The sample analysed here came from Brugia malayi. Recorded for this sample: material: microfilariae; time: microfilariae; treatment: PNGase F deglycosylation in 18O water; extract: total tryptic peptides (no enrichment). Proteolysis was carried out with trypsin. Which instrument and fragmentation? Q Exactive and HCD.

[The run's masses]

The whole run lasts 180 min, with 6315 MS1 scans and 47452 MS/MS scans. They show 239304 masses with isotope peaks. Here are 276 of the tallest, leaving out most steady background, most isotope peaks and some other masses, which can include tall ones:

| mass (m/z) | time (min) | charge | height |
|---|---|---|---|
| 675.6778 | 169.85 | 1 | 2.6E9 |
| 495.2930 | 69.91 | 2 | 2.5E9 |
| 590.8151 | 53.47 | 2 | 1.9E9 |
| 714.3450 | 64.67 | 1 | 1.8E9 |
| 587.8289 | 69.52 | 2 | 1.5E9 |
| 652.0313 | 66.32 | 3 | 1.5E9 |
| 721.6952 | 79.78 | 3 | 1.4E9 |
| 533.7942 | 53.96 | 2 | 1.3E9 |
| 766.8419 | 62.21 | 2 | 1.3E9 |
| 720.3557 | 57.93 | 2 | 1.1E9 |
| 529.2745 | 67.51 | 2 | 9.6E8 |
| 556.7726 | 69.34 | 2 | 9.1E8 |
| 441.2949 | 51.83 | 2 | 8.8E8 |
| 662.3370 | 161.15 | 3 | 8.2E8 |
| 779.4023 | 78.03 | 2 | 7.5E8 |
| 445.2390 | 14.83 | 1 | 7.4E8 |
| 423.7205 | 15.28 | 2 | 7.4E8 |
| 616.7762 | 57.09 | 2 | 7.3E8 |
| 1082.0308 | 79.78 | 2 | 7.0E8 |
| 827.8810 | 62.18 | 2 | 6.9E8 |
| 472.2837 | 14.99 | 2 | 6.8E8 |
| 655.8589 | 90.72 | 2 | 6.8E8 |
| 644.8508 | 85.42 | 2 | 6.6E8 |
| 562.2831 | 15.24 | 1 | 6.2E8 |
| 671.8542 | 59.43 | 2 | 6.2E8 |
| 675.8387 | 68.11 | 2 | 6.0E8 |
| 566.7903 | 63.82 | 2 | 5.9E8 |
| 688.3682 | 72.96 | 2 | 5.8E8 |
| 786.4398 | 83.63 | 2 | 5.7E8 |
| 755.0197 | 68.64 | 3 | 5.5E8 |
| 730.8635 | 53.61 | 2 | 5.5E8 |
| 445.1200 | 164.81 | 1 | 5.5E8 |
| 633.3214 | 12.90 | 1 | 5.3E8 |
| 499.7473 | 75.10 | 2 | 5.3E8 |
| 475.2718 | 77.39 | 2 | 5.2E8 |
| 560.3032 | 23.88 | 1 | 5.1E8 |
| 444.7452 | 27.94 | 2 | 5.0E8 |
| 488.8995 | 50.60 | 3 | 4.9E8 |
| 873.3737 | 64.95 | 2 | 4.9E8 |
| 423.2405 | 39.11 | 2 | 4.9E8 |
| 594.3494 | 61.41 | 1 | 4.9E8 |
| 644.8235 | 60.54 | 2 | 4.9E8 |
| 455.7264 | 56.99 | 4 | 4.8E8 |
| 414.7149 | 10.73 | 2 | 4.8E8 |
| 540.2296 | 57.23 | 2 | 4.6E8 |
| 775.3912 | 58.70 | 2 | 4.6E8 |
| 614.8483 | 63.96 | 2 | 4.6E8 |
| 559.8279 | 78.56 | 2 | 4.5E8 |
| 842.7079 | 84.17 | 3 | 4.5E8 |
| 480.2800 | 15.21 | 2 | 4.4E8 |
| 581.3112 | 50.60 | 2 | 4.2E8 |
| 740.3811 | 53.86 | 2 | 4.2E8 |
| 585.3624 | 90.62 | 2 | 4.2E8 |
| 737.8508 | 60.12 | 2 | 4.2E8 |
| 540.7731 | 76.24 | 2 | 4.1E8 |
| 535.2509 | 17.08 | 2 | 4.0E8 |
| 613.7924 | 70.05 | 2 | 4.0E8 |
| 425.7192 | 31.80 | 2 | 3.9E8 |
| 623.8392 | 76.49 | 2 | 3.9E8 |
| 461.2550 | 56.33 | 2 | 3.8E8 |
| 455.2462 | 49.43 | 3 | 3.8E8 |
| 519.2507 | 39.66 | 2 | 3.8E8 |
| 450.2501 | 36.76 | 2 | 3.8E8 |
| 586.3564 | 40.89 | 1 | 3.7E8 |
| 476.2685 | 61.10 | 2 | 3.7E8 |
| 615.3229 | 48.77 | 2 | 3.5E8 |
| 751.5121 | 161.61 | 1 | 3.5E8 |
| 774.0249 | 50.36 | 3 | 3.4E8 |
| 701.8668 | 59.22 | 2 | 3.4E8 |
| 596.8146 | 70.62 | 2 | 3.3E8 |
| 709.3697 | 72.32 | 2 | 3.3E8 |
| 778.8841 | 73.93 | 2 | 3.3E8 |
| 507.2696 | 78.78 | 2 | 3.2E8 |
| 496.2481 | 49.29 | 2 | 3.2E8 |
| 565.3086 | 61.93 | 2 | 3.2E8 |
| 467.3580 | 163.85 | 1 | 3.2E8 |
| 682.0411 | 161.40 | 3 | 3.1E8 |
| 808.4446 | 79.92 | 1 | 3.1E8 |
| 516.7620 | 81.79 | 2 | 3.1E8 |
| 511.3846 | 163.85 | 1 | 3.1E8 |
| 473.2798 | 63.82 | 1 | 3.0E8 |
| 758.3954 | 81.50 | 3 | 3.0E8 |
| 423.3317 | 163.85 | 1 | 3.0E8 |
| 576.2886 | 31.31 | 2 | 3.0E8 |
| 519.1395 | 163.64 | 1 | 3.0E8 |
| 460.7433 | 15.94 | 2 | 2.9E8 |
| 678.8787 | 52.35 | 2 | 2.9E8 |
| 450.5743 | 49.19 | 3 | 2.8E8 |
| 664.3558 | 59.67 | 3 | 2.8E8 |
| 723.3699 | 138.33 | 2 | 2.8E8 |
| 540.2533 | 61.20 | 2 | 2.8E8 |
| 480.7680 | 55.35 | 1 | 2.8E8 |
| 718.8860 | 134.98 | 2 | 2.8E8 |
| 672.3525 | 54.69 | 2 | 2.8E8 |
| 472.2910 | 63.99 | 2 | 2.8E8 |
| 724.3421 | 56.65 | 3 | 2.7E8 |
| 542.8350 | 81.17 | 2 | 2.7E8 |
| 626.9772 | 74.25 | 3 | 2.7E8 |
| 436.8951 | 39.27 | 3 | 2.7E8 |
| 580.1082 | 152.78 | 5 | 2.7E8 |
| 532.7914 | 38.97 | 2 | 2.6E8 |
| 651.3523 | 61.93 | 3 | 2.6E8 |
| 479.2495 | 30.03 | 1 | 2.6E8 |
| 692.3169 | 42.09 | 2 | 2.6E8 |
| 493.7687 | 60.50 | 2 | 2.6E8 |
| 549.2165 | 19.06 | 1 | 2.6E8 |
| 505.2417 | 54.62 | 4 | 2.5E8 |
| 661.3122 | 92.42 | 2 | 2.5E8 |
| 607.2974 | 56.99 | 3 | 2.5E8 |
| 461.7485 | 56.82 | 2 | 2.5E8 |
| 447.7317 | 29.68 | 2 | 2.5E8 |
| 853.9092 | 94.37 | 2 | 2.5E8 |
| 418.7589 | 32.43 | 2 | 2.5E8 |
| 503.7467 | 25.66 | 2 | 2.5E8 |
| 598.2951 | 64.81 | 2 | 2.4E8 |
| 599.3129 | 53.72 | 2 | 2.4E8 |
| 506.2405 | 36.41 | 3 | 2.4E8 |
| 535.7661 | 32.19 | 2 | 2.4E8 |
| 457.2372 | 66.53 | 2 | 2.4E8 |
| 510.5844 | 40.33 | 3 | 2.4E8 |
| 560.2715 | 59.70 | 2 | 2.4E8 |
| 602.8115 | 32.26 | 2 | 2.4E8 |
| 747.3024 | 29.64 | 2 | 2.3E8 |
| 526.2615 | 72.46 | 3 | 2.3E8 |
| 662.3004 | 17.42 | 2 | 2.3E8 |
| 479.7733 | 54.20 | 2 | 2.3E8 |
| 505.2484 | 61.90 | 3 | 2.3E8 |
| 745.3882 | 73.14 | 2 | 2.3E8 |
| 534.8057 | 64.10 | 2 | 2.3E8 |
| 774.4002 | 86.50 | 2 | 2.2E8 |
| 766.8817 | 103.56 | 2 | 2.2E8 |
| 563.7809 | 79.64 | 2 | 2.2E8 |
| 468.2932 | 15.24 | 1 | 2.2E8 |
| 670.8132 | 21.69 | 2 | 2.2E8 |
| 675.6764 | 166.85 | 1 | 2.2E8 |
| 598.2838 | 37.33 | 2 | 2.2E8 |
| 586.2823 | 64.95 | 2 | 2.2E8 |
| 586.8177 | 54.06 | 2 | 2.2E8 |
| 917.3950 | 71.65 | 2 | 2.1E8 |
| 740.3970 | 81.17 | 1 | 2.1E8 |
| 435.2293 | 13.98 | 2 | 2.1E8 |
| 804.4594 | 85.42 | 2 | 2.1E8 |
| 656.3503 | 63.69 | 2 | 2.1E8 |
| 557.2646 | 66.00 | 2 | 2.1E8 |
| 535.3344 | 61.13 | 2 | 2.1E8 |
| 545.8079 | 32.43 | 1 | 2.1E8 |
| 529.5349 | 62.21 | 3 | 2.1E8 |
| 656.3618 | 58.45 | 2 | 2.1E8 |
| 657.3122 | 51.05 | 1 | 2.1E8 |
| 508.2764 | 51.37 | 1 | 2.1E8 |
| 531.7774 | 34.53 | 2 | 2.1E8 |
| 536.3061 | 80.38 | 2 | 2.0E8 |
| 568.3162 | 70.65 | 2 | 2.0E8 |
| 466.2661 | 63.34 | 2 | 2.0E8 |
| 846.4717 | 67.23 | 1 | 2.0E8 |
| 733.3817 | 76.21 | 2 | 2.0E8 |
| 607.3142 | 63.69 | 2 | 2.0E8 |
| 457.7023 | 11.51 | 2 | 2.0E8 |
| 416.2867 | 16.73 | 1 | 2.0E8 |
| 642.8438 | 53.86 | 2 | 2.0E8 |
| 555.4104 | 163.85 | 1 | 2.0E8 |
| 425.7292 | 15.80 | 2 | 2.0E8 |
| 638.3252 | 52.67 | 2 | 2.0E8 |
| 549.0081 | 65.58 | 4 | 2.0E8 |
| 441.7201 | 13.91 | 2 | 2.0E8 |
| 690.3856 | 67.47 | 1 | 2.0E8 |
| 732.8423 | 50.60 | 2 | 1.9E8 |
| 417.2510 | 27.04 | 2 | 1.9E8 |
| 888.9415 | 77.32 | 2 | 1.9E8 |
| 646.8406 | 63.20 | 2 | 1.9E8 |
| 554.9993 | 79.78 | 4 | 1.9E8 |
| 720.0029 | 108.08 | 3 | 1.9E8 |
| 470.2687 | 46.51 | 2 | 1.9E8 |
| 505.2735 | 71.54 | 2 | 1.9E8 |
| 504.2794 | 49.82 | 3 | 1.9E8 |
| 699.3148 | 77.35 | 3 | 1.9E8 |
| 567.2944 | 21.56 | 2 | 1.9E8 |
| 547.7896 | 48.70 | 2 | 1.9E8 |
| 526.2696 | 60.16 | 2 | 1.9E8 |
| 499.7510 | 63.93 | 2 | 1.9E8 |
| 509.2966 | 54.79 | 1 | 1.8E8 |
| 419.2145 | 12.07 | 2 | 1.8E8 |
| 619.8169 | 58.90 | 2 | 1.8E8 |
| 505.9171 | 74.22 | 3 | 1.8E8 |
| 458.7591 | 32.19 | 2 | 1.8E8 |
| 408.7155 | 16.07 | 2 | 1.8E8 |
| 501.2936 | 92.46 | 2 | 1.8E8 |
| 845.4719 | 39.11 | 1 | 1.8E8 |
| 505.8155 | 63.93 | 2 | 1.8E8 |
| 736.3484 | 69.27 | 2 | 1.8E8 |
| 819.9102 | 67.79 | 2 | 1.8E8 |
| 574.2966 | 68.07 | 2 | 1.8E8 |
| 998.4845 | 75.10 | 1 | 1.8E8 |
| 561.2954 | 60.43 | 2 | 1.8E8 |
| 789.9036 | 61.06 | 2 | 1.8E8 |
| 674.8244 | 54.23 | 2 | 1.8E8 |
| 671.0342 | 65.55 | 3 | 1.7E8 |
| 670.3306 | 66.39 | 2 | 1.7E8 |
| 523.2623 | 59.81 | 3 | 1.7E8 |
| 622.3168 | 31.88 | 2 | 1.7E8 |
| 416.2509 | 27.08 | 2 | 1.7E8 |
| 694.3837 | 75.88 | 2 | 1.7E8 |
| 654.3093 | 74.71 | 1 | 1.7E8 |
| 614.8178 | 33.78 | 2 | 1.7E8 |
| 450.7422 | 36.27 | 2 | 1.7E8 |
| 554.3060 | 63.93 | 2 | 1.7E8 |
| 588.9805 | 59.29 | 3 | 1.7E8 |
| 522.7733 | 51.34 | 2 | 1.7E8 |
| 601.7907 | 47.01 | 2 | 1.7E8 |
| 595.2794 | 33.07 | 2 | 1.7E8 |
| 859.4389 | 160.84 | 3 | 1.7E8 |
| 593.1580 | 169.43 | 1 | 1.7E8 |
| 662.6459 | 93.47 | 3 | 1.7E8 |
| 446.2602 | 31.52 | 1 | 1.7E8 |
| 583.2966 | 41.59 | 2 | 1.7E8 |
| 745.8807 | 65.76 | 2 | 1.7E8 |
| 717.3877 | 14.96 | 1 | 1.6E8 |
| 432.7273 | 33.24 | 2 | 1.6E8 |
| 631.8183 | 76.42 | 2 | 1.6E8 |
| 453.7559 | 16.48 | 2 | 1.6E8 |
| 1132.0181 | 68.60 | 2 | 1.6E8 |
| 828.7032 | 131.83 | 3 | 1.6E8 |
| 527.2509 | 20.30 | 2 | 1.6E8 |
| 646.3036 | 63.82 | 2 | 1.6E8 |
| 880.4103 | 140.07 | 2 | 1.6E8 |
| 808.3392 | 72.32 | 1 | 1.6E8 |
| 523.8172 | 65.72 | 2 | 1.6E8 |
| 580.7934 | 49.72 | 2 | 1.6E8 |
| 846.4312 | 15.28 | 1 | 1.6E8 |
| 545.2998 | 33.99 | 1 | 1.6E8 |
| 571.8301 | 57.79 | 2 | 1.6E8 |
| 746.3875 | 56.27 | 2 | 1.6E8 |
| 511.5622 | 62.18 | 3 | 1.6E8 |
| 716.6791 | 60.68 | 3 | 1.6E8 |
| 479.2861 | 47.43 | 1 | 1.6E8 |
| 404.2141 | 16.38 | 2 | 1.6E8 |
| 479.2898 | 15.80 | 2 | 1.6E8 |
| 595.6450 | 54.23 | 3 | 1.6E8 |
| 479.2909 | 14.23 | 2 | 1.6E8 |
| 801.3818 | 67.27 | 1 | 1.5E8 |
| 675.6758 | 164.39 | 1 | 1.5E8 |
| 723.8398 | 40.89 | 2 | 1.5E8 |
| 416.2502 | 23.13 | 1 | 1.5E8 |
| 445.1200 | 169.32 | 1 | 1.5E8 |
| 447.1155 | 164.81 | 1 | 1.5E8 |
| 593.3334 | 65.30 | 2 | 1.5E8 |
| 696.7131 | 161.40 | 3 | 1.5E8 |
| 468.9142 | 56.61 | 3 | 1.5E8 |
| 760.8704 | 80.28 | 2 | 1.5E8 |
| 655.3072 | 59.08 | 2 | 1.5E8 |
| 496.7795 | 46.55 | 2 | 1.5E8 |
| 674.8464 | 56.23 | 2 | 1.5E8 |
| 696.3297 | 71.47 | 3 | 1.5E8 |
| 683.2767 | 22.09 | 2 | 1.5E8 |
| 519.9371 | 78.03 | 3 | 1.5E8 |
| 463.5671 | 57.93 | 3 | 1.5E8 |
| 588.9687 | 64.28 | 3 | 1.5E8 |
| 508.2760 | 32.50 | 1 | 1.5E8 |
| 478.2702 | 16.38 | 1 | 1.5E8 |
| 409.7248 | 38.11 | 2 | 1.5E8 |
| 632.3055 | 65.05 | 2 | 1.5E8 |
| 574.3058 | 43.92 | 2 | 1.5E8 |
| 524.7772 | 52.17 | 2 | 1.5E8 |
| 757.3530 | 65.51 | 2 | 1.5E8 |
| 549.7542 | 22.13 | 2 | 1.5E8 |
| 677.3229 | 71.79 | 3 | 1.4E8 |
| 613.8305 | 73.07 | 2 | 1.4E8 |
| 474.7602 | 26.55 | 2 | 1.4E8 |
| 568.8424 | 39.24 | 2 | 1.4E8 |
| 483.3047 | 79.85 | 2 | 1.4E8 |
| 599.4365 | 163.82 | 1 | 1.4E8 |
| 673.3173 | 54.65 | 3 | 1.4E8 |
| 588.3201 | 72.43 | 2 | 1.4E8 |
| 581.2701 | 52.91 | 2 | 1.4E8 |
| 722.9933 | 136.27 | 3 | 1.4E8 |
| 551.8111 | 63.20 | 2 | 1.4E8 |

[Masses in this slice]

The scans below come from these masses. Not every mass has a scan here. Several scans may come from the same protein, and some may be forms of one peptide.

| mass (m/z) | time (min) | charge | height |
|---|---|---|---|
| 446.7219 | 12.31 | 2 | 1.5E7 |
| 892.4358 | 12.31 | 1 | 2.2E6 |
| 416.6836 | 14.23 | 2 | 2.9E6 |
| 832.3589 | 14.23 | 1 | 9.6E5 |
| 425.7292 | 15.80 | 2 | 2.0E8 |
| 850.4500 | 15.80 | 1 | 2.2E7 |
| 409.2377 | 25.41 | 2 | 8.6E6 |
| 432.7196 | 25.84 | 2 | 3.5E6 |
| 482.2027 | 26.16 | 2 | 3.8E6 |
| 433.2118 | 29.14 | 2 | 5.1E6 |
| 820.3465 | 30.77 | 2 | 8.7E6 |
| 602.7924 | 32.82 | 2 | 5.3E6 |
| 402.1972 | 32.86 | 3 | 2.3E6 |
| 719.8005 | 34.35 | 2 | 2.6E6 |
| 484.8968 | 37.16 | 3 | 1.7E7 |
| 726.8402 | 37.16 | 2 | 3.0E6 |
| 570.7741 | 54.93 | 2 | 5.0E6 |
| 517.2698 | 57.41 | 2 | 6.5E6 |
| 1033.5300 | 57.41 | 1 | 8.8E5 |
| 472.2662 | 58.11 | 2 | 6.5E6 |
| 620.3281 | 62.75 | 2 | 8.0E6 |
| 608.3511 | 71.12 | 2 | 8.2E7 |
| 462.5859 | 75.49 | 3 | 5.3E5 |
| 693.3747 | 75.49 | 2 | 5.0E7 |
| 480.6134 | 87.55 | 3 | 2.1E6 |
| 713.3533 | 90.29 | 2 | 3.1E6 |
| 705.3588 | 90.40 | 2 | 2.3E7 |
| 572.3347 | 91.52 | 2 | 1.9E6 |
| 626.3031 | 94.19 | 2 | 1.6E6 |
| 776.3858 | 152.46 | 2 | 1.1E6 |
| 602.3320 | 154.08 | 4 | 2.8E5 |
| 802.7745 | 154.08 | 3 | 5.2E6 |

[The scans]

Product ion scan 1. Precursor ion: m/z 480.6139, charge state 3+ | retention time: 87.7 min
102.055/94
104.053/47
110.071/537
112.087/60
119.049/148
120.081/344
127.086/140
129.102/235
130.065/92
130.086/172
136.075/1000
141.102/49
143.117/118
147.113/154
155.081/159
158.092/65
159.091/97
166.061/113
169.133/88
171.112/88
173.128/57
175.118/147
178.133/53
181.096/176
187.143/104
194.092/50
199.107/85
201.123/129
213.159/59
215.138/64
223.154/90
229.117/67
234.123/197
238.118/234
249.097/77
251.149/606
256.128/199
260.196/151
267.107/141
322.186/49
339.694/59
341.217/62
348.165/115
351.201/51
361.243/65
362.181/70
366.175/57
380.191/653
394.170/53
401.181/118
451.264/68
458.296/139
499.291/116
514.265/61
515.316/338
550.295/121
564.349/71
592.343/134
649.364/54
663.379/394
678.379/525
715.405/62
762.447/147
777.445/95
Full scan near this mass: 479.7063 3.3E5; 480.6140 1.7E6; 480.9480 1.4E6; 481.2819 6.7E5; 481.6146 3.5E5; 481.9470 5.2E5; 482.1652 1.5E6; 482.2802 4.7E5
Proposed peptide: LHEVIAVYGPTIK [0.99]
Matched peaks:
147.113: y1
260.196: y2
361.243: y3
458.296: y4
515.316: y5
678.379: y6
339.694: y6++
777.445: y7
251.149: b2
380.191: b3
592.343: b5
663.379: b6
762.447: b7
129.102: y1-H2O
130.086: y1-NH3
362.181: b3-H2O
223.154: a2
564.349: a5
127.086: int GP-CO
143.117: int AV-CO
155.081: int GP
171.112: int AV
181.096: int PT-H2O
187.143: int TI-CO
199.107: int PT
201.123: int EV-CO
213.159: int VI
215.138: int TI
229.117: int EV
238.118: int GPT-H2O
249.097: int HE-H2O
256.128: int GPT
267.107: int HE
348.165: int HEV-H2O
366.175: int HEV
102.055: imm E
110.071: imm H
136.075: imm Y

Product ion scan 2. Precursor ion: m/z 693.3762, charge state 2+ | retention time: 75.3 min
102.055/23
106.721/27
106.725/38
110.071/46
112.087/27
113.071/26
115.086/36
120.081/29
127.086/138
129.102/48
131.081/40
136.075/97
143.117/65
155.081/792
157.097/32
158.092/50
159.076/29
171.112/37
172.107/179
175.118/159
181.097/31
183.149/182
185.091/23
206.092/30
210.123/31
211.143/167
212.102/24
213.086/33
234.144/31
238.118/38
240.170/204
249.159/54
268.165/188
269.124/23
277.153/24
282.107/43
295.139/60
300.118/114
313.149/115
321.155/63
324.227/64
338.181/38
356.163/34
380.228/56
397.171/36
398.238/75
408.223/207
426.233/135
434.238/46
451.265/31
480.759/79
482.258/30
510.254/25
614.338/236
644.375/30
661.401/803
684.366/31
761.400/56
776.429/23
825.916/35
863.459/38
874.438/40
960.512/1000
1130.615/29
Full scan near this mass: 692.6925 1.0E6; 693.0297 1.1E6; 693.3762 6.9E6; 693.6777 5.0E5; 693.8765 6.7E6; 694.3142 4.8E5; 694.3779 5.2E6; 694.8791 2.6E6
Proposed peptide: GTPGIPSDPILYR [0.99]
Matched peaks:
175.118: y1
338.181: y2
451.265: y3
661.401: y5
776.429: y6
863.459: y7
960.512: y8
480.759: y8++
1130.615: y10
614.338: y11++
159.076: b2
313.149: b4
426.233: b5
158.092: y1-NH3
321.155: y2-NH3
434.238: y3-NH3
644.375: y5-NH3
238.118: b3-H2O
295.139: b4-H2O
408.223: b5-H2O
131.081: a2
398.238: a5
684.366: parent-H2O++
127.086: int PG-CO
143.117: int GI-CO
155.081: int PG
157.097: int PS-CO
171.112: int GI
183.149: int IP-CO
185.091: int PS
211.143: int IP
213.086: int DP
249.159: int LY-CO
268.165: int PGI
277.153: int LY
282.107: int PSD-H2O
300.118: int PSD
324.227: int PIL
397.171: int PSDP
510.254: int PSDPI
112.087: imm R-NH3
136.075: imm Y

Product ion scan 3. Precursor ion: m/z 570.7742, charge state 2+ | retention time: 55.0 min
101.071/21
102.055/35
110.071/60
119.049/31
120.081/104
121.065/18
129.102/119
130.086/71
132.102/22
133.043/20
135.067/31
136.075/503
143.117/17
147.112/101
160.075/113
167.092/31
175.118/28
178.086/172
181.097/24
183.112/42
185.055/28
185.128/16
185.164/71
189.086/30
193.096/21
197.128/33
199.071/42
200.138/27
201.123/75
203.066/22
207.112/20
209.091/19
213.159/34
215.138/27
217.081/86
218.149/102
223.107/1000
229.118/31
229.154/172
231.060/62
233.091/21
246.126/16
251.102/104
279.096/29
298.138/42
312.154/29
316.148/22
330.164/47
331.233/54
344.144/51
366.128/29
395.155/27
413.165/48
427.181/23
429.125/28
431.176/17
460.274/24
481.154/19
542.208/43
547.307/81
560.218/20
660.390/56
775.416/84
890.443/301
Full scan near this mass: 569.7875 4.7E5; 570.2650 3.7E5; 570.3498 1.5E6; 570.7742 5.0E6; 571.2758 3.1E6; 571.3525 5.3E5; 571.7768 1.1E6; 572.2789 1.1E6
Proposed peptide: SYDDLSEIAK [0.99]
Matched peaks:
147.112: y1
218.149: y2
331.233: y3
460.274: y4
547.307: y5
660.390: y6
775.416: y7
890.443: y8
251.102: b2
366.128: b3
481.154: b4
129.102: y1-H2O
130.086: y1-NH3
200.138: y2-H2O
201.123: y2-NH3
233.091: b2-H2O
223.107: a2
185.128: int IA
189.086: int SE-CO
199.071: int SE-H2O
203.066: int DD-CO
217.081: int SE
229.118: int DL
231.060: int DD
279.096: int YD
298.138: int DLS-H2O
312.154: int LSE-H2O
316.148: int DLS
330.164: int LSE
344.144: int DDL
431.176: int DDLS
102.055: imm E
136.075: imm Y

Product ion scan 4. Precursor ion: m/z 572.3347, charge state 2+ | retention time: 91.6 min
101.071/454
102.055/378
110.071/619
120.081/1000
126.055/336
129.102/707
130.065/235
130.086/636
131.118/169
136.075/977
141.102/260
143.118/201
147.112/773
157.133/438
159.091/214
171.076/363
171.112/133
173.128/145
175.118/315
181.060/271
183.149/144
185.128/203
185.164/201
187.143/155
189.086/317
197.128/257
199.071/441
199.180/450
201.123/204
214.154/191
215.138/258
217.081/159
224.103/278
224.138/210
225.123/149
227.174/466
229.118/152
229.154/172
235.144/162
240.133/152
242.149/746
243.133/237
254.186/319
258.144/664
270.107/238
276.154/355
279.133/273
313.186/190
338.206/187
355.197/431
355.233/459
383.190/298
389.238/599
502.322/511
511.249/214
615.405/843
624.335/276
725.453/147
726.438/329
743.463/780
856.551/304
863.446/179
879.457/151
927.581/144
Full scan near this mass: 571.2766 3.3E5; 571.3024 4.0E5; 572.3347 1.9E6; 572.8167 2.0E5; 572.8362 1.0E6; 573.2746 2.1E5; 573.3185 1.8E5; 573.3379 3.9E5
Proposed peptide: ESALQLLLEK [0.99]
Matched peaks:
147.112: y1
276.154: y2
389.238: y3
502.322: y4
615.405: y5
743.463: y6
856.551: y7
927.581: y8
217.081: b2
129.102: y1-H2O
130.086: y1-NH3
258.144: y2-H2O
725.453: y6-H2O
726.438: y6-NH3
199.071: b2-H2O
270.107: b3-H2O
383.190: b4-H2O
511.249: b5-H2O
624.335: b6-H2O
102.055: a1
189.086: a2
313.186: int ALQ
355.233: int LQL
101.071: imm Q

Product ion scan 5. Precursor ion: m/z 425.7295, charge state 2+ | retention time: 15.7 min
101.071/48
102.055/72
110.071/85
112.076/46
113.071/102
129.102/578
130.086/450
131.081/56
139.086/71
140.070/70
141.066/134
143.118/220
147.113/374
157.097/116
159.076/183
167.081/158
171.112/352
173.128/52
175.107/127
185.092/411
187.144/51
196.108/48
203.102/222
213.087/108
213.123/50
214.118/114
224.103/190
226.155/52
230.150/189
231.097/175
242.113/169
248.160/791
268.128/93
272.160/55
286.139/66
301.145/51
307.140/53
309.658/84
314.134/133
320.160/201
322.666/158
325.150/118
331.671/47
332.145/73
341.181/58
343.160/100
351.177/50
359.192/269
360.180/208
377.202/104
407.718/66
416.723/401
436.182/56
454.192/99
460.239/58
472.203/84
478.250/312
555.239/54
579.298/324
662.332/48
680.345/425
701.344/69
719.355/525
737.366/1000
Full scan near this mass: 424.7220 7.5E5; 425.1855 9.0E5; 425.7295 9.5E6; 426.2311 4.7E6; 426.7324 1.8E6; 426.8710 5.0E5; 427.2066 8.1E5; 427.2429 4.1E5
Proposed peptide: LGTTTETK [0.99]
Matched peaks:
147.113: y1
248.160: y2
377.202: y3
478.250: y4
579.298: y5
680.345: y6
737.366: y7
171.112: b2
272.160: b3
129.102: y1-H2O
130.086: y1-NH3
230.150: y2-H2O
359.192: y3-H2O
360.180: y3-NH3
460.239: y4-H2O
662.332: y6-H2O
331.671: y6-H2O++
719.355: y7-H2O
143.118: a2
416.723: parent-H2O++
131.081: int GT-CO
141.066: int GT-H2O
159.076: int GT
175.107: int TT-CO
185.092: int TT-H2O
203.102: int TT
213.087: int TE-H2O
231.097: int TE
314.134: int TTE-H2O
332.145: int TTE
102.055: imm E

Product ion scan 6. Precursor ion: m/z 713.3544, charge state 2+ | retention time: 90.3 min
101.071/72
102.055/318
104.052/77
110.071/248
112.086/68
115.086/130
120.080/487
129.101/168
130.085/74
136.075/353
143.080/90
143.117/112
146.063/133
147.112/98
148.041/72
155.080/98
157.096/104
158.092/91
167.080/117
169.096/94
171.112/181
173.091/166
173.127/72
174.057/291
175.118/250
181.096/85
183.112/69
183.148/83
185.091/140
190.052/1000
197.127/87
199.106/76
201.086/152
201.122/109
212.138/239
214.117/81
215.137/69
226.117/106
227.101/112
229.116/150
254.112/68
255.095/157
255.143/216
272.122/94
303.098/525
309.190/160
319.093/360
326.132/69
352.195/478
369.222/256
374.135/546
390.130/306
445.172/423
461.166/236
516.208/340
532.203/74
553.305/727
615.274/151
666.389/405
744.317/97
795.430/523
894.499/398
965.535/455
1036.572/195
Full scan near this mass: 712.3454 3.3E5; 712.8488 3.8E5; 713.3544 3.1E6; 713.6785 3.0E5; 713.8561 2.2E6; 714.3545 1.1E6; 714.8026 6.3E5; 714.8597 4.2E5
Proposed peptide: (ac)-M(ox)EAAAVELPSPPR [0.99]
Matched peaks:
175.118: y1
369.222: y3
553.305: y5
666.389: y6
795.430: y7
894.499: y8
965.535: y9
1036.572: y10
190.052: b1
319.093: b2
390.130: b3
461.166: b4
532.203: b5
158.092: y1-NH3
255.143: y2-NH3
352.195: y3-NH3
255.095: b2-CH4SO
326.132: b3-CH4SO
115.086: int AA-CO
143.080: int AA
143.117: int AV-CO
157.096: int PS-CO
167.080: int PS-H2O
171.112: int AV
173.091: int EA-CO
185.091: int PS
201.086: int EA
201.122: int VE-CO
214.117: int AAA
229.116: int VE
254.112: int EAA-H2O
272.122: int EAA
102.055: imm E
104.052: imm M
112.086: imm R-NH3

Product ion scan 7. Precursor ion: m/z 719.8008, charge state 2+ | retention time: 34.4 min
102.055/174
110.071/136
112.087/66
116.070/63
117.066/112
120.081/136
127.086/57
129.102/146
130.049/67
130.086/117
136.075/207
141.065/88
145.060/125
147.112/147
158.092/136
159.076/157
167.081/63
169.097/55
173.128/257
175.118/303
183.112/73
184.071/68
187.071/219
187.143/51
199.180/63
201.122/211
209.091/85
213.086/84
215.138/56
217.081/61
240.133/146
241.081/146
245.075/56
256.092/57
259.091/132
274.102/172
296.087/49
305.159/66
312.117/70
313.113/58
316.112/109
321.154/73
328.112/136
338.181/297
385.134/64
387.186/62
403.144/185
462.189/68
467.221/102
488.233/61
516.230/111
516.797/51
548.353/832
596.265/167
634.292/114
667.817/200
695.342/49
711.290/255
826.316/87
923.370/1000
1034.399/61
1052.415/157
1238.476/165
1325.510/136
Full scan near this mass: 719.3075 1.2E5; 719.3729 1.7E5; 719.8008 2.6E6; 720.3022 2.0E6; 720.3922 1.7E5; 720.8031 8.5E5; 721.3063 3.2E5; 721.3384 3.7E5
Proposed peptide: ISGEEPDDEEYR [0.99]
Matched peaks:
175.118: y1
338.181: y2
467.221: y3
596.265: y4
711.290: y5
826.316: y6
923.370: y7
462.189: y7++
1052.415: y8
1238.476: y10
1325.510: y11
201.122: b2
387.186: b4
516.230: b5
158.092: y1-NH3
321.154: y2-NH3
1034.399: y8-H2O
183.112: b2-H2O
240.133: b3-H2O
173.128: a2
488.233: a5
117.066: int SG-CO
145.060: int SG
159.076: int GE-CO
187.071: int GE
213.086: int PD
217.081: int DE-CO
241.081: int EE-H2O
245.075: int DE
256.092: int SGE-H2O
259.091: int EE
274.102: int SGE
316.112: int GEE
328.112: int PDD
403.144: int SGEE
102.055: imm E
112.087: imm R-NH3
136.075: imm Y

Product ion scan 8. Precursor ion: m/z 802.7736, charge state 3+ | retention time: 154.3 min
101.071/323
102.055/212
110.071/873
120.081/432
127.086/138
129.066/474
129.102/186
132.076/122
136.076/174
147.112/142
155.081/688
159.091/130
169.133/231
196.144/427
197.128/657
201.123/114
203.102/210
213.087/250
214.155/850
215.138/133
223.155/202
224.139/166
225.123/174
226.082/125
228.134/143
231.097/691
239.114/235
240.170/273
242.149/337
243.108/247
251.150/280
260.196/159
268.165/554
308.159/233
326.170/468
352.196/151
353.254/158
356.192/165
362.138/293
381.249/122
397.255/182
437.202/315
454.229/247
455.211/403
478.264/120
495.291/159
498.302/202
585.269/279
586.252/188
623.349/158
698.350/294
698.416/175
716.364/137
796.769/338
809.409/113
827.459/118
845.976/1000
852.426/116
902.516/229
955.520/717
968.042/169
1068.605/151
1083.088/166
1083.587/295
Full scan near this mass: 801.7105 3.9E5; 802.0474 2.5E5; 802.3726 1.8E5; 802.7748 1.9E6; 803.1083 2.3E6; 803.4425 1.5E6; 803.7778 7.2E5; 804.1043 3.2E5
Proposed peptide: QITEMLPGILNQLGAESLTHLK [0.99]
Matched peaks:
147.112: y1
260.196: y2
397.255: y3
498.302: y4
698.416: y6
827.459: y7
955.520: y9
478.264: y9++
1068.605: y10
845.976: y16++
902.516: y17++
968.042: y18++
1083.088: y20++
242.149: b2
716.364: b6
129.102: y1-H2O
224.139: b2-H2O
225.123: b2-NH3
326.170: b3-NH3
454.229: b4-H2O
455.211: b4-NH3
585.269: b5-H2O
586.252: b5-NH3
698.350: b6-H2O
852.426: b8-H2O
101.071: a1
214.155: a2
796.769: parent-H2O+++
127.086: int PG-CO
129.066: int GA
155.081: int PG
197.128: int IT-H2O
201.123: int SL
203.102: int TE-CO
213.087: int TE-H2O
215.138: int IT
223.155: int HL-CO
228.134: int LN
231.097: int TE
239.114: int TH
243.108: int NQ
251.150: int HL
268.165: int LPG
352.196: int LTH
356.192: int LNQ
362.138: int TEM
381.249: int LPGI
495.291: int PGILN
623.349: int PGILNQ
102.055: imm E
110.071: imm H
1083.587: y20++ M+1

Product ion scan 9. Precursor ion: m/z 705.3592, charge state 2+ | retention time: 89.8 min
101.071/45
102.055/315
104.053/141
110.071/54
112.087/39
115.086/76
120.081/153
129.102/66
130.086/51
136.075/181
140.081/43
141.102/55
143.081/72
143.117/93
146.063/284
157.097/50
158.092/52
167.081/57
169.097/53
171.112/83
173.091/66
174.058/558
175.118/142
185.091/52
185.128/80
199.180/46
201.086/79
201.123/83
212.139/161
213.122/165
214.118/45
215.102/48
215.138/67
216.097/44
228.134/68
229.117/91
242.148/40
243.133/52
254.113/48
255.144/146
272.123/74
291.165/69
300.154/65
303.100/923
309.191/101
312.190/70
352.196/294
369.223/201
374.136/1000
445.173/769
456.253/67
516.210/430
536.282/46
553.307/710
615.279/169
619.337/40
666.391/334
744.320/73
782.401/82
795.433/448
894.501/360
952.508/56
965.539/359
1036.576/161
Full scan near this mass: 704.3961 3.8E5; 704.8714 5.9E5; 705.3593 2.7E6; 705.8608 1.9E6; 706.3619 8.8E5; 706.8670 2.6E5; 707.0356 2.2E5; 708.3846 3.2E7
Against scan 6, the neutral mass is about 15.99 Da lighter. Recurring here: scan 6's y1, y3, y5, y6, y7, y8, y9 and y10. Shifted by that mass: that scan's b1 to 174.058, b2 to 303.100, b3 to 374.136, b4 to 445.173, b5 to 516.210.
Proposed peptide: (ac)-MEAAAVELPSPPR [0.99]
Matched peaks:
175.118: y1
369.223: y3
456.253: y4
553.307: y5
666.391: y6
795.433: y7
894.501: y8
965.539: y9
1036.576: y10
174.058: b1
303.100: b2
374.136: b3
445.173: b4
516.210: b5
615.279: b6
744.320: b7
158.092: y1-NH3
255.144: y2-NH3
352.196: y3-NH3
536.282: y5-NH3
146.063: a1
115.086: int AA-CO
143.081: int AA
143.117: int AV-CO
157.097: int PS-CO
167.081: int PS-H2O
171.112: int AV
173.091: int EA-CO
185.091: int PS
201.086: int EA
201.123: int VE-CO
214.118: int AAA
215.138: int EL-CO
229.117: int VE
242.148: int AAV
243.133: int EL
254.113: int EAA-H2O
272.123: int EAA
300.154: int AVE
102.055: imm E
104.053: imm M
112.087: imm R-NH3

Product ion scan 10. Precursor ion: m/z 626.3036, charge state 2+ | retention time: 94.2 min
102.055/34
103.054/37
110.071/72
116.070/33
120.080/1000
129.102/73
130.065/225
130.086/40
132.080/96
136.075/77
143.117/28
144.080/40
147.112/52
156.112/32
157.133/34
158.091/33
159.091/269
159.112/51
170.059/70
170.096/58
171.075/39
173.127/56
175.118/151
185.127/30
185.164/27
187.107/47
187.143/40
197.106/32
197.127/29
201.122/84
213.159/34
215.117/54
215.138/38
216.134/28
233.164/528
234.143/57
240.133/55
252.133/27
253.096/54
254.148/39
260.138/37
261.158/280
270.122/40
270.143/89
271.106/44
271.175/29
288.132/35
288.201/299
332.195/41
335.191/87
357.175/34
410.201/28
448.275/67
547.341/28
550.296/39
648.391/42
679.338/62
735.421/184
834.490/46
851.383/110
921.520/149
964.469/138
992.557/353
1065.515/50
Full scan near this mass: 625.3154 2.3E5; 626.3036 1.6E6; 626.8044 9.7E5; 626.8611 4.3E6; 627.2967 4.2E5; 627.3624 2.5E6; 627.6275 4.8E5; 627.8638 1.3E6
Proposed peptide: WTLGDEFDIR [0.99]
Matched peaks:
175.118: y1
288.201: y2
550.296: y4
679.338: y5
851.383: y7
964.469: y8
1065.515: y9
288.132: b2
158.091: y1-NH3
271.175: y2-NH3
270.122: b2-H2O
260.138: a2
102.055: imm E
120.080: imm F
159.091: imm W
Likely also present: FLASVSTVLTSK (2+), giving y1 147.112, y2 234.143, b2 261.158, b3 332.195, y3 335.191, y4 448.275, y5 547.341, y6 648.391, y7 735.421, y8 834.490, y9 921.520, y10 992.557

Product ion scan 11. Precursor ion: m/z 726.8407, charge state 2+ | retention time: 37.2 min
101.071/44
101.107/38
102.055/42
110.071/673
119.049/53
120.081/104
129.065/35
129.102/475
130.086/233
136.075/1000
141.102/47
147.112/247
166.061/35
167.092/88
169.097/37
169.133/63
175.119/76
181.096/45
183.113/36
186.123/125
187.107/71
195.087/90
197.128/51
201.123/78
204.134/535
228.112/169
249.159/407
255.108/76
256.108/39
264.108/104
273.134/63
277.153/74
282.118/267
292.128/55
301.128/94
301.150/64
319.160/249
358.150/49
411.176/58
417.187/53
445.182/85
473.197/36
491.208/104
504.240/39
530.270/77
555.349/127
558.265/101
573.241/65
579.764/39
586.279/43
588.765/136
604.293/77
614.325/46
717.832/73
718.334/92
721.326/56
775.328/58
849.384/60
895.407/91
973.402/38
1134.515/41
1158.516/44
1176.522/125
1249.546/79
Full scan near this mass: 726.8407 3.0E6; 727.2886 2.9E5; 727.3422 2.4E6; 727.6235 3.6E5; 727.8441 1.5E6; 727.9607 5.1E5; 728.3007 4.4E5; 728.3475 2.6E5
Proposed peptide: YISGHYQLGDN(deam)GK [0.99]
Matched peaks:
147.112: y1
204.134: y2
319.160: y3
491.208: y5
604.293: y6
895.407: y8
1176.522: y11
588.765: y11++
277.153: b2
558.265: b5
721.326: b6
849.384: b7
1134.515: b10
1249.546: b11
129.102: y1-H2O
130.086: y1-NH3
186.123: y2-H2O
187.107: y2-NH3
301.150: y3-H2O
473.197: y5-H2O
586.279: y6-H2O
1158.516: y11-H2O
579.764: y11-H2O++
249.159: a2
530.270: a5
717.832: parent-H2O++
167.092: int GH-CO
183.113: int IS-H2O
195.087: int GH
201.123: int IS
264.108: int SGH-H2O
273.134: int HY-CO
282.118: int SGH
292.128: int YQ
301.128: int HY
358.150: int GHY
445.182: int SGHY
101.071: imm Q
101.107: imm K
110.071: imm H
136.075: imm Y
718.334: parent-H2O++ M+1

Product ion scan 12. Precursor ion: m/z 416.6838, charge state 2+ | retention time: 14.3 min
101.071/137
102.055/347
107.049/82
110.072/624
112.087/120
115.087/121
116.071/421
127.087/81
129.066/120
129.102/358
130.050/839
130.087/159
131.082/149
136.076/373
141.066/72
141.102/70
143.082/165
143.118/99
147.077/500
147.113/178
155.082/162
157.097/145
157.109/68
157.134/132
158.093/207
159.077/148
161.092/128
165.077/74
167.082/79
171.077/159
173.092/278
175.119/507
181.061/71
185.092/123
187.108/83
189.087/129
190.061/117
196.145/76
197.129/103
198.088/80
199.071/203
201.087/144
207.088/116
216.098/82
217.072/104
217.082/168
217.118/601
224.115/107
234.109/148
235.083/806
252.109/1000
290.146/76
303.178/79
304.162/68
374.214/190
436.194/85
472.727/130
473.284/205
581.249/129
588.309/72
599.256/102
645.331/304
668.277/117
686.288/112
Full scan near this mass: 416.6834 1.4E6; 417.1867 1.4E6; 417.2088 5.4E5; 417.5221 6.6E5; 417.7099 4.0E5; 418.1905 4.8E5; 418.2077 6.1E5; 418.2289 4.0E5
Proposed peptide: NHPSYSQ [0.95]
Matched peaks:
147.077: y1
234.109: y2
252.109: b2
436.194: b4
599.256: b5
686.288: b6
129.066: y1-H2O
130.050: y1-NH3
216.098: y2-H2O
217.082: y2-NH3
235.083: b2-NH3
668.277: b6-H2O
224.115: a2
101.071: imm Q
110.072: imm H
136.076: imm Y

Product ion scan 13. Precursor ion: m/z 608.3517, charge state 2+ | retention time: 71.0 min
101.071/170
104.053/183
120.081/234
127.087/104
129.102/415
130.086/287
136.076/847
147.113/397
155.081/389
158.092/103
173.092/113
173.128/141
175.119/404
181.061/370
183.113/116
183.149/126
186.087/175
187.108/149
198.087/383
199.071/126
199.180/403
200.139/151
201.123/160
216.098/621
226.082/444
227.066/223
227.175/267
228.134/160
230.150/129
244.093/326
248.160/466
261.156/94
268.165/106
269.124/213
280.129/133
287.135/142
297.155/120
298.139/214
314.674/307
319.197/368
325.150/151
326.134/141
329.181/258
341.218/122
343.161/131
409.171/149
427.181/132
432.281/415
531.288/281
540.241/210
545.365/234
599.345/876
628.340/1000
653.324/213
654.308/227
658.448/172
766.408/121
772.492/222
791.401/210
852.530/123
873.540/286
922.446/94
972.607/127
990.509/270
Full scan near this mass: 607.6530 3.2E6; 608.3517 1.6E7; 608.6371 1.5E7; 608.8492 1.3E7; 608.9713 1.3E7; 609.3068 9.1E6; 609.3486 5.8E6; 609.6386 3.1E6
Proposed peptide: QDVTNLILATK [0.99]
Matched peaks:
147.113: y1
248.160: y2
319.197: y3
432.281: y4
545.365: y5
658.448: y6
772.492: y7
873.540: y8
972.607: y9
244.093: b2
343.161: b3
129.102: y1-H2O
130.086: y1-NH3
230.150: y2-H2O
226.082: b2-H2O
227.066: b2-NH3
325.150: b3-H2O
326.134: b3-NH3
427.181: b4-NH3
540.241: b5-H2O
653.324: b6-H2O
654.308: b6-NH3
766.408: b7-H2O
101.071: a1
216.098: a2
599.345: parent-H2O++
155.081: int AT-H2O
173.092: int AT
173.128: int VT-CO
183.113: int VT-H2O
199.180: int LI-CO
200.139: int NL-CO
201.123: int VT
227.175: int LI
228.134: int NL
329.181: int TNL
341.218: int NLI

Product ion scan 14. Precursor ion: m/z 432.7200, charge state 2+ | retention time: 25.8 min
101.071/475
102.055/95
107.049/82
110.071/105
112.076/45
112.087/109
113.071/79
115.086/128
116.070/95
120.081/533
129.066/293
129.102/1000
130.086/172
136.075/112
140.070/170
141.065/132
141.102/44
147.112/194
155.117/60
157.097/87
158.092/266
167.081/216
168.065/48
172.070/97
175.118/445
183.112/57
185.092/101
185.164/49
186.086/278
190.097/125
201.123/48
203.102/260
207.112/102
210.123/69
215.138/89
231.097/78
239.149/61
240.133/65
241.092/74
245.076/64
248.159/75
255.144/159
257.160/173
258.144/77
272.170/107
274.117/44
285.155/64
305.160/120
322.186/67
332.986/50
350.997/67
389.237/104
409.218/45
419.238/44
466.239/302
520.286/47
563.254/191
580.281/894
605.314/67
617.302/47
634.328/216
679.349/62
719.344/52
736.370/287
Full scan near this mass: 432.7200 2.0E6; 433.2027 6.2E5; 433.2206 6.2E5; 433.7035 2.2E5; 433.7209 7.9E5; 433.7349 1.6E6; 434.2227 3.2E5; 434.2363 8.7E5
Proposed peptide: GAGVNGSFR [0.99]
Matched peaks:
175.118: y1
322.186: y2
409.218: y3
466.239: y4
580.281: y5
679.349: y6
736.370: y7
129.066: b2
186.086: b3
285.155: b4
305.160: y2-NH3
563.254: y5-NH3
719.344: y7-NH3
101.071: a2
158.092: a3
257.160: a4
129.102: int GV-CO
157.097: int GV
172.070: int NG
112.087: imm R-NH3
120.081: imm F

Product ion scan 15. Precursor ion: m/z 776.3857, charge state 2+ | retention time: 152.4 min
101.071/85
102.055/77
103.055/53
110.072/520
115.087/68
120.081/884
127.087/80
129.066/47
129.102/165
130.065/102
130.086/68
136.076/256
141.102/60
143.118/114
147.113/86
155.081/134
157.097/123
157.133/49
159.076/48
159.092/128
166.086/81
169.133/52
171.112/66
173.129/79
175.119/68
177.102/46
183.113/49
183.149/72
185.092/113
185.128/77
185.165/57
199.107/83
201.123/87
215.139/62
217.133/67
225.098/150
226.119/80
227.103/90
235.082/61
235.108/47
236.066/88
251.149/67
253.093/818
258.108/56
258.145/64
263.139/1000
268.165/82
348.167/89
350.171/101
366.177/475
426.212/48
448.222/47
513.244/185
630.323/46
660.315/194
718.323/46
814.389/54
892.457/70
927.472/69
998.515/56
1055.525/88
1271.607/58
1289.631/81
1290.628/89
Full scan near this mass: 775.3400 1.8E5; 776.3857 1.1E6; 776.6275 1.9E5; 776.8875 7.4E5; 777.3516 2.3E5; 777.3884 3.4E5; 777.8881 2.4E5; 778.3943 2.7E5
Proposed peptide: DHIFFPGLAGFSPF [0.99]
Matched peaks:
166.086: y1
263.139: y2
350.171: y3
892.457: y9
253.093: b2
366.177: b3
513.244: b4
660.315: b5
814.389: b7
927.472: b8
998.515: b9
1055.525: b10
1289.631: b12
235.082: b2-H2O
348.167: b3-H2O
225.098: a2
101.071: int AG-CO
127.087: int PG-CO
129.066: int AG
143.118: int GL-CO
155.081: int PG
157.097: int SP-CO
157.133: int LA-CO
171.112: int GL
185.092: int SP
185.128: int LA
235.108: int FS
251.149: int HI
268.165: int PGL
110.072: imm H
120.081: imm F
1290.628: b12 M+1

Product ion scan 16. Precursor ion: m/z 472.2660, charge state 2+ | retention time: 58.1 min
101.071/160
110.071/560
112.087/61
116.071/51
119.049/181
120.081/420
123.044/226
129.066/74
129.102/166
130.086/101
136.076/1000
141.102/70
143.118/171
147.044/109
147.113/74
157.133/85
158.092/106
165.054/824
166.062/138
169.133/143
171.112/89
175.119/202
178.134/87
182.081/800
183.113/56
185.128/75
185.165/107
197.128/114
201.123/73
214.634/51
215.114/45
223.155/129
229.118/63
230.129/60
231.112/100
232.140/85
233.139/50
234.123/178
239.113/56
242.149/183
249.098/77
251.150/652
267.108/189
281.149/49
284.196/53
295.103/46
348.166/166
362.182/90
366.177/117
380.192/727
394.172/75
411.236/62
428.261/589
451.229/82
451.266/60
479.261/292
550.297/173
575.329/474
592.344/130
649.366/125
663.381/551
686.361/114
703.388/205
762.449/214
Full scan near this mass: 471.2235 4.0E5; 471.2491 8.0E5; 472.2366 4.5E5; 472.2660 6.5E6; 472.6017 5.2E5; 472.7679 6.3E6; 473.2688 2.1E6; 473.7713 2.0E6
Against scan 1, the neutral mass is about 496.30 Da lighter. Shared peaks include scan 1's b2, b3, b5, b6 and b7. Moved by the same mass: scan 1's y6 to 182.081 (y1 here), y7 to 281.149 (y2 here).
Proposed peptide: LHEVIAVY [0.99]
Matched peaks:
182.081: y1
281.149: y2
251.150: b2
380.192: b3
479.261: b4
592.344: b5
663.381: b6
762.449: b7
233.139: b2-H2O
362.182: b3-H2O
223.155: a2
451.266: a4
143.118: int AV-CO
157.133: int IA-CO
171.112: int AV
185.128: int IA
201.123: int EV-CO
229.118: int EV
239.113: int HE-CO
249.098: int HE-H2O
267.108: int HE
284.196: int VIA
348.166: int HEV-H2O
366.177: int HEV
110.071: imm H
136.076: imm Y

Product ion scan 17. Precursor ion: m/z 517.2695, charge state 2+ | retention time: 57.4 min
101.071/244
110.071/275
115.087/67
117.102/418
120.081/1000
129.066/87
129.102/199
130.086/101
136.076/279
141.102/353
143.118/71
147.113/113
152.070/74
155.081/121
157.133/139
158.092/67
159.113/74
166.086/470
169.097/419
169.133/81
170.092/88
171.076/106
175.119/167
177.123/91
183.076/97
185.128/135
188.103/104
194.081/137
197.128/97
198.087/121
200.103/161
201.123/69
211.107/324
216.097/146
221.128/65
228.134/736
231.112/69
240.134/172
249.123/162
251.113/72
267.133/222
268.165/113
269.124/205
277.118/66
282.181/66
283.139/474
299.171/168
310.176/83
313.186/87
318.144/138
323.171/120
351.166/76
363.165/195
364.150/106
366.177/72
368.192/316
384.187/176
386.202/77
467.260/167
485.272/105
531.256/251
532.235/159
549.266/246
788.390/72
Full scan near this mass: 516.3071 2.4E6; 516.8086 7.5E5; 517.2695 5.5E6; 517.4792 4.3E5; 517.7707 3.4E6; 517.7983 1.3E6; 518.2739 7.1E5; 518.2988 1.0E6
Proposed peptide: VQASVPANTF [0.99]
Matched peaks:
166.086: y1
267.133: y2
549.266: y5
228.134: b2
299.171: b3
386.202: b4
485.272: b5
249.123: y2-H2O
363.165: y3-H2O
364.150: y3-NH3
531.256: y5-H2O
532.235: y5-NH3
788.390: y8-H2O
211.107: b2-NH3
368.192: b4-H2O
467.260: b5-H2O
141.102: int PA-CO
169.097: int PA
169.133: int VP-CO
188.103: int NT-CO
197.128: int VP
198.087: int NT-H2O
200.103: int QA
216.097: int NT
268.165: int VPA
283.139: int PAN
384.187: int PANT
101.071: imm Q
120.081: imm F

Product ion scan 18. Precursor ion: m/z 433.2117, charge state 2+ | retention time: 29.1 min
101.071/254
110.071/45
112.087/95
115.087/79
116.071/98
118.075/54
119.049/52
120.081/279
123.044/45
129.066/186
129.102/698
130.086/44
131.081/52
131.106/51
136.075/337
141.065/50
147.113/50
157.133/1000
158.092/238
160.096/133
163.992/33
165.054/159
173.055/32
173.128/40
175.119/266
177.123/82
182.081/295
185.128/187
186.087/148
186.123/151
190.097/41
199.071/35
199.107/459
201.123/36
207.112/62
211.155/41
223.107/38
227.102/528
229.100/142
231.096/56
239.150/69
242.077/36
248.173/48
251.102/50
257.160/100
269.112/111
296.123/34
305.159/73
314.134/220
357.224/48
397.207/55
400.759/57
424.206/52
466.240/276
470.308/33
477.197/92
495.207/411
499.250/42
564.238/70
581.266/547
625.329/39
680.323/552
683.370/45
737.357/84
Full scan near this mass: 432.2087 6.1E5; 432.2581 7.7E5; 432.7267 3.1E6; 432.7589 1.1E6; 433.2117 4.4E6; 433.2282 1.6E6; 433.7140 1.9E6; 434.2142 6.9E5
Relative to scan 14, this peptide measures about 0.98 Da heavier. The peaks in common include that scan's b2, b3, y1 and y4. Moved by the same mass: that scan's y5 to 581.266, y7 to 737.357.
Proposed peptide: GAGVN(deam)GSFR [0.99]
Matched peaks:
175.119: y1
466.240: y4
581.266: y5
737.357: y7
129.066: b2
186.087: b3
305.159: y2-NH3
564.238: y5-NH3
101.071: a2
158.092: a3
424.206: parent-H2O++
112.087: imm R-NH3
120.081: imm F

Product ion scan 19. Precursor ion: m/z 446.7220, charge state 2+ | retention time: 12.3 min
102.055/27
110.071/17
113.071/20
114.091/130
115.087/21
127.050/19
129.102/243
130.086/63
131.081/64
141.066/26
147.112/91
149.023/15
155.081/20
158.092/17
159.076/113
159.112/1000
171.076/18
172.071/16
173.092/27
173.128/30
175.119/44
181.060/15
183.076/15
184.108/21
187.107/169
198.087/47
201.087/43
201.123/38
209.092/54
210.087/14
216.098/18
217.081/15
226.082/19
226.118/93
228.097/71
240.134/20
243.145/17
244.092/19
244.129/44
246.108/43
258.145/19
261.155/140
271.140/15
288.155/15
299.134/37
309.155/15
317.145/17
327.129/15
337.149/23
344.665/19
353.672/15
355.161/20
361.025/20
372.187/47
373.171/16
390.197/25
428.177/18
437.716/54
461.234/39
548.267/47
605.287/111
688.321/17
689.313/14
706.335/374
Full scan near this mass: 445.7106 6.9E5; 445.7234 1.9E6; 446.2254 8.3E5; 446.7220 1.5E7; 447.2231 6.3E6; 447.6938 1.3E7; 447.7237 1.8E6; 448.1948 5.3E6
Proposed peptide: SVTGSAENK [0.99]
Matched peaks:
147.112: y1
261.155: y2
390.197: y3
461.234: y4
548.267: y5
605.287: y6
706.335: y7
353.672: y7++
187.107: b2
288.155: b3
129.102: y1-H2O
130.086: y1-NH3
243.145: y2-H2O
244.129: y2-NH3
372.187: y3-H2O
373.171: y3-NH3
688.321: y7-H2O
689.313: y7-NH3
344.665: y7-H2O++
159.112: a2
437.716: parent-H2O++
131.081: int TG-CO
141.066: int TG-H2O
159.076: int TG
173.092: int AE-CO
173.128: int VT-CO
183.076: int AE-H2O
198.087: int GSA-H2O
201.087: int AE
201.123: int VT
216.098: int GSA
226.082: int EN-H2O
228.097: int TGS-H2O
240.134: int VTG-H2O
244.092: int EN
246.108: int TGS
258.145: int VTG
317.145: int TGSA
102.055: imm E

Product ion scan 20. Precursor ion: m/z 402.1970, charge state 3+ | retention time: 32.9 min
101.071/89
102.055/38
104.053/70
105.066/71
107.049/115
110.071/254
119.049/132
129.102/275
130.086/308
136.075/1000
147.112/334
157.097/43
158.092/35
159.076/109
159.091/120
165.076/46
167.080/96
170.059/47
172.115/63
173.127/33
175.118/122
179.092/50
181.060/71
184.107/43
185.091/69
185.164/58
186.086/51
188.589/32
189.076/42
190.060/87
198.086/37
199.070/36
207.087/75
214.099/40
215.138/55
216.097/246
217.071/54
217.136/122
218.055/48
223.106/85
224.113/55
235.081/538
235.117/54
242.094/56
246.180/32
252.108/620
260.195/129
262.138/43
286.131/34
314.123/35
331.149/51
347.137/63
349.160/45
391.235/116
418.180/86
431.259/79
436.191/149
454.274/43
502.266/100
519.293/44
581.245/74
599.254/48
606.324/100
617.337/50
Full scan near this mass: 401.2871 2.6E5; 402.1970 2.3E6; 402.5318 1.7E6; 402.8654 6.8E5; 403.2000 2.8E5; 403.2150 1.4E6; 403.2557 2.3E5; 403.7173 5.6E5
Compared with scan 12, this peptide measures about 372.22 Da heavier. Shared peaks include that scan's b2, b4 and b5. Shifted by that mass: scan 12's y1 to 519.293 (y4 here), y2 to 606.324 (y5 here).
Proposed peptide: NHPSYSQMIK [0.99]
Matched peaks:
147.112: y1
260.195: y2
391.235: y3
519.293: y4
606.324: y5
252.108: b2
349.160: b3
436.191: b4
599.254: b5
129.102: y1-H2O
130.086: y1-NH3
502.266: y4-NH3
235.081: b2-NH3
331.149: b3-H2O
418.180: b4-H2O
581.245: b5-H2O
224.113: a2
157.097: int PS-CO
167.080: int PS-H2O
185.091: int PS
198.086: int SQ-H2O
216.097: int SQ
235.117: int HP
347.137: int SQM
101.071: imm Q
104.053: imm M
110.071: imm H
136.075: imm Y

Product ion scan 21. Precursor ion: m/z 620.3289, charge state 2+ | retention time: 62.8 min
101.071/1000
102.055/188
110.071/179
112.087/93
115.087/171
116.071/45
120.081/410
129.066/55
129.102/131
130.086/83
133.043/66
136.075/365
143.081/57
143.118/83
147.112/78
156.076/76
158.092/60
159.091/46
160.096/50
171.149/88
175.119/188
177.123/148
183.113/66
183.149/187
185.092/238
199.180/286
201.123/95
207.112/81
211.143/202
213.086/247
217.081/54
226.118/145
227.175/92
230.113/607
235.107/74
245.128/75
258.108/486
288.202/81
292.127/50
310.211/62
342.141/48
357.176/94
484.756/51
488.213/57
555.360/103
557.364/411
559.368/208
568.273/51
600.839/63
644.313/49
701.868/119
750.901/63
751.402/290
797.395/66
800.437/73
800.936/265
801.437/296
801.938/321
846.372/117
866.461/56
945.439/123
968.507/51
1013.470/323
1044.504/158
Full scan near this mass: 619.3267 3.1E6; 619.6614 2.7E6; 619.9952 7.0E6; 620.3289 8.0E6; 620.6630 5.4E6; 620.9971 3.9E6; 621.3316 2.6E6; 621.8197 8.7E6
Proposed peptide: IISEC(cam)TTLFR [0.15]; KNTMYLTNVR [0.10]; something else [0.75]
Matched peaks (first sequence):
175.119: y1
797.395: y6
1013.470: y8
227.175: b2
158.092: y1-NH3
199.180: a2
102.055: imm E
112.087: imm R-NH3
120.081: imm F
133.043: imm C(cam)

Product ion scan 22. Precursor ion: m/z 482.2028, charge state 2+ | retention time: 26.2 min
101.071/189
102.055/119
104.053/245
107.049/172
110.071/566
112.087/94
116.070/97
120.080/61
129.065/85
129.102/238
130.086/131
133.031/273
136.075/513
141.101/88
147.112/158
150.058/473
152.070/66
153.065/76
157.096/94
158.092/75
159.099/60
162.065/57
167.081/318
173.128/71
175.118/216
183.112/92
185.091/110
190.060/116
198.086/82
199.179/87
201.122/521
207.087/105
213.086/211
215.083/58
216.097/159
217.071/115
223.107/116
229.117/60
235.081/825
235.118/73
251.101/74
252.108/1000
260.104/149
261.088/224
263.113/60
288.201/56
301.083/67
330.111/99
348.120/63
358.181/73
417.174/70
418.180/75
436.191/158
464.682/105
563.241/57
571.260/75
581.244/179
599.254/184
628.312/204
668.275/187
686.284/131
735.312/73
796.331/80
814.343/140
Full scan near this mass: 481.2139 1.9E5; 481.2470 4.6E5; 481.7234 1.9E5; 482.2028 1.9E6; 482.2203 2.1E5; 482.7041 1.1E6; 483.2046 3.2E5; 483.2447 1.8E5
Against scan 12, this peptide measures about 131.04 Da heavier. Recurring here: that scan's b2, b4, b5 and b6.
Proposed peptide: NHPSYSQM [0.99]
Matched peaks:
150.058: y1
252.108: b2
436.191: b4
599.254: b5
686.284: b6
814.343: b7
260.104: y2-H2O
261.088: y2-NH3
348.120: y3-NH3
235.081: b2-NH3
418.180: b4-H2O
581.244: b5-H2O
668.275: b6-H2O
796.331: b7-H2O
571.260: a5
157.096: int PS-CO
167.081: int PS-H2O
185.091: int PS
198.086: int SQ-H2O
216.097: int SQ
223.107: int SY-CO
235.118: int HP
251.101: int SY
563.241: int PSYSQ
101.071: imm Q
104.053: imm M
110.071: imm H
136.075: imm Y

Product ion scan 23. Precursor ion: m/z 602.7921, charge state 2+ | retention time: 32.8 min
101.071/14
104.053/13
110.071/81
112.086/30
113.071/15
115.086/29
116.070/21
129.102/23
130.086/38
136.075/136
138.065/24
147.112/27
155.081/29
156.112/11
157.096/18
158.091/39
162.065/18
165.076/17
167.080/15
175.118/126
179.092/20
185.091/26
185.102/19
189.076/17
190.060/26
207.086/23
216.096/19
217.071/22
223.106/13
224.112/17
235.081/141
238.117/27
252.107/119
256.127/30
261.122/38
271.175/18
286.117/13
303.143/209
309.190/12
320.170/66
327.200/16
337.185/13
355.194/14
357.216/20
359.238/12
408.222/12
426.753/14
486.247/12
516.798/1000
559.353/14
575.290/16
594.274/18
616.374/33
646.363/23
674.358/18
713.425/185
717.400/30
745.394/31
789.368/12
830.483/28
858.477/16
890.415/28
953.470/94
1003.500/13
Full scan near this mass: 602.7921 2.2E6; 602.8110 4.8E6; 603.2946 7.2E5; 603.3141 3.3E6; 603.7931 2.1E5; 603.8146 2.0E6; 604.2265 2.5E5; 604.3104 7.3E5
Proposed peptide: NHPSYSQMIK [0.60]; something else [0.40]
Matched peaks:
147.112: y1
953.470: y8
252.107: b2
129.102: y1-H2O
130.086: y1-NH3
235.081: b2-NH3
224.112: a2
594.274: parent-NH3++
101.071: imm Q
104.053: imm M
110.071: imm H
136.075: imm Y

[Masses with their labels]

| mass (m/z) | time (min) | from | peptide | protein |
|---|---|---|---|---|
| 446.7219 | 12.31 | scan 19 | SVTGSAENK | bma-icd-1 |
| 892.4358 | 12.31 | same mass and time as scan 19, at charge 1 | SVTGSAENK | bma-icd-1 |
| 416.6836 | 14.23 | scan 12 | NHPSYSQ | Linker histone H1 and H5 family protein (A0A5K1US30) |
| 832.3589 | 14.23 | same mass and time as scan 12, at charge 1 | NHPSYSQ | Linker histone H1 and H5 family protein (A0A5K1US30) |
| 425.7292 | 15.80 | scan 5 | LGTTTETK | Linker histone H1 and H5 family protein (A0A5K1US30) |
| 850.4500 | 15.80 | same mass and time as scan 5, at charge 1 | LGTTTETK | Linker histone H1 and H5 family protein (A0A5K1US30) |
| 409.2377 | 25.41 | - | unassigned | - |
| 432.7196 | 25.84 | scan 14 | GAGVNGSFR | Linker histone H1 and H5 family protein (A0A5K1US30) |
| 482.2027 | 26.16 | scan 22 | NHPSYSQM | Linker histone H1 and H5 family protein (A0A5K1US30) |
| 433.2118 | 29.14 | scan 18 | GAGVN(deam)GSFR | Linker histone H1 and H5 family protein (A0A5K1US30) |
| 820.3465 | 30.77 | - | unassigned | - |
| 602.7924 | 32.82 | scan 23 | NHPSYSQMIK (uncertain) | Linker histone H1 and H5 family protein (A0A5K1US30), if the peptide is right |
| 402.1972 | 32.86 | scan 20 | NHPSYSQMIK | Linker histone H1 and H5 family protein (A0A5K1US30) |
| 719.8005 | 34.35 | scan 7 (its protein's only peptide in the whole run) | ISGEEPDDEEYR | Bma-epg-3 (rests on one peptide) |
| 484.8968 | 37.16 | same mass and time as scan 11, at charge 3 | YISGHYQLGDN(deam)GK | Linker histone H1 and H5 family protein (A0A5K1US30) |
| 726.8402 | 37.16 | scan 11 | YISGHYQLGDN(deam)GK | Linker histone H1 and H5 family protein (A0A5K1US30) |
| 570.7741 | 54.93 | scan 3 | SYDDLSEIAK | bma-pnp-1 |
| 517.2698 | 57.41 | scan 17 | VQASVPANTF | bma-icd-1 |
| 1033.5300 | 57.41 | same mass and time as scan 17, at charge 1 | VQASVPANTF | bma-icd-1 |
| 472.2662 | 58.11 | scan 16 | LHEVIAVY | Cyanate hydratase (A0A0J9Y2G5) |
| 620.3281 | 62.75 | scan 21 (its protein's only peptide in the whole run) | IISEC(cam)TTLFR (only a guess) | bma-tax-6, if the peptide is right (rests on one peptide) |
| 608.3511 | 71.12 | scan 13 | QDVTNLILATK | Cyanate hydratase (A0A0J9Y2G5) |
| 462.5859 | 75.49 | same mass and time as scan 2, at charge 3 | GTPGIPSDPILYR | Cyanate hydratase (A0A0J9Y2G5) |
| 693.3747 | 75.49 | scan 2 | GTPGIPSDPILYR | Cyanate hydratase (A0A0J9Y2G5) |
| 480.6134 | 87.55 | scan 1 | LHEVIAVYGPTIK | Cyanate hydratase (A0A0J9Y2G5) |
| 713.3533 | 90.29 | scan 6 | (ac)-M(ox)EAAAVELPSPPR | Linker histone H1 and H5 family protein (A0A5K1US30) |
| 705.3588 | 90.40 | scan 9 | (ac)-MEAAAVELPSPPR | Linker histone H1 and H5 family protein (A0A5K1US30) |
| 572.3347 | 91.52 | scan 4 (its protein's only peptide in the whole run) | ESALQLLLEK | bma-spk-1 (rests on one peptide) |
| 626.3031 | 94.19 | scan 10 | WTLGDEFDIR | Galectin (A0A0K0J811) |
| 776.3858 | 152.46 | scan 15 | DHIFFPGLAGFSPF | bma-pnp-1 |
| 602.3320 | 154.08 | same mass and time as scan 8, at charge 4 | QITEMLPGILNQLGAESLTHLK | bma-icd-1 |
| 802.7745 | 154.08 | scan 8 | QITEMLPGILNQLGAESLTHLK | bma-icd-1 |

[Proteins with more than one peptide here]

- Scans 1, 2, 13 and 16: 4 peptides of Cyanate hydratase (Bm10909, A0A0J9Y2G5). These scans cover residues 24-34 and 94-119 of its 165 residues.
- Scans 3 and 15: 2 peptides of Purine nucleoside phosphorylase (bma-pnp-1, A0A0H5RZ85). These scans cover residues 18-27 and 149-162 of its 295 residues.
- Scans 5, 6, 9, 11, 12, 14, 18, 20 and 22: 7 peptides of Linker histone H1 and H5 family protein (Bm2311, A0A5K1US30). These scans cover residues 1-13, 46-55, 75-87 and 111-127 of its 146 residues. Scan 23 may belong here too.
- Scans 8, 17 and 19: 3 peptides of Transcription factor BTF3 (bma-icd-1, A0A0J9XWM6). These scans cover residues 77-117 of its 180 residues.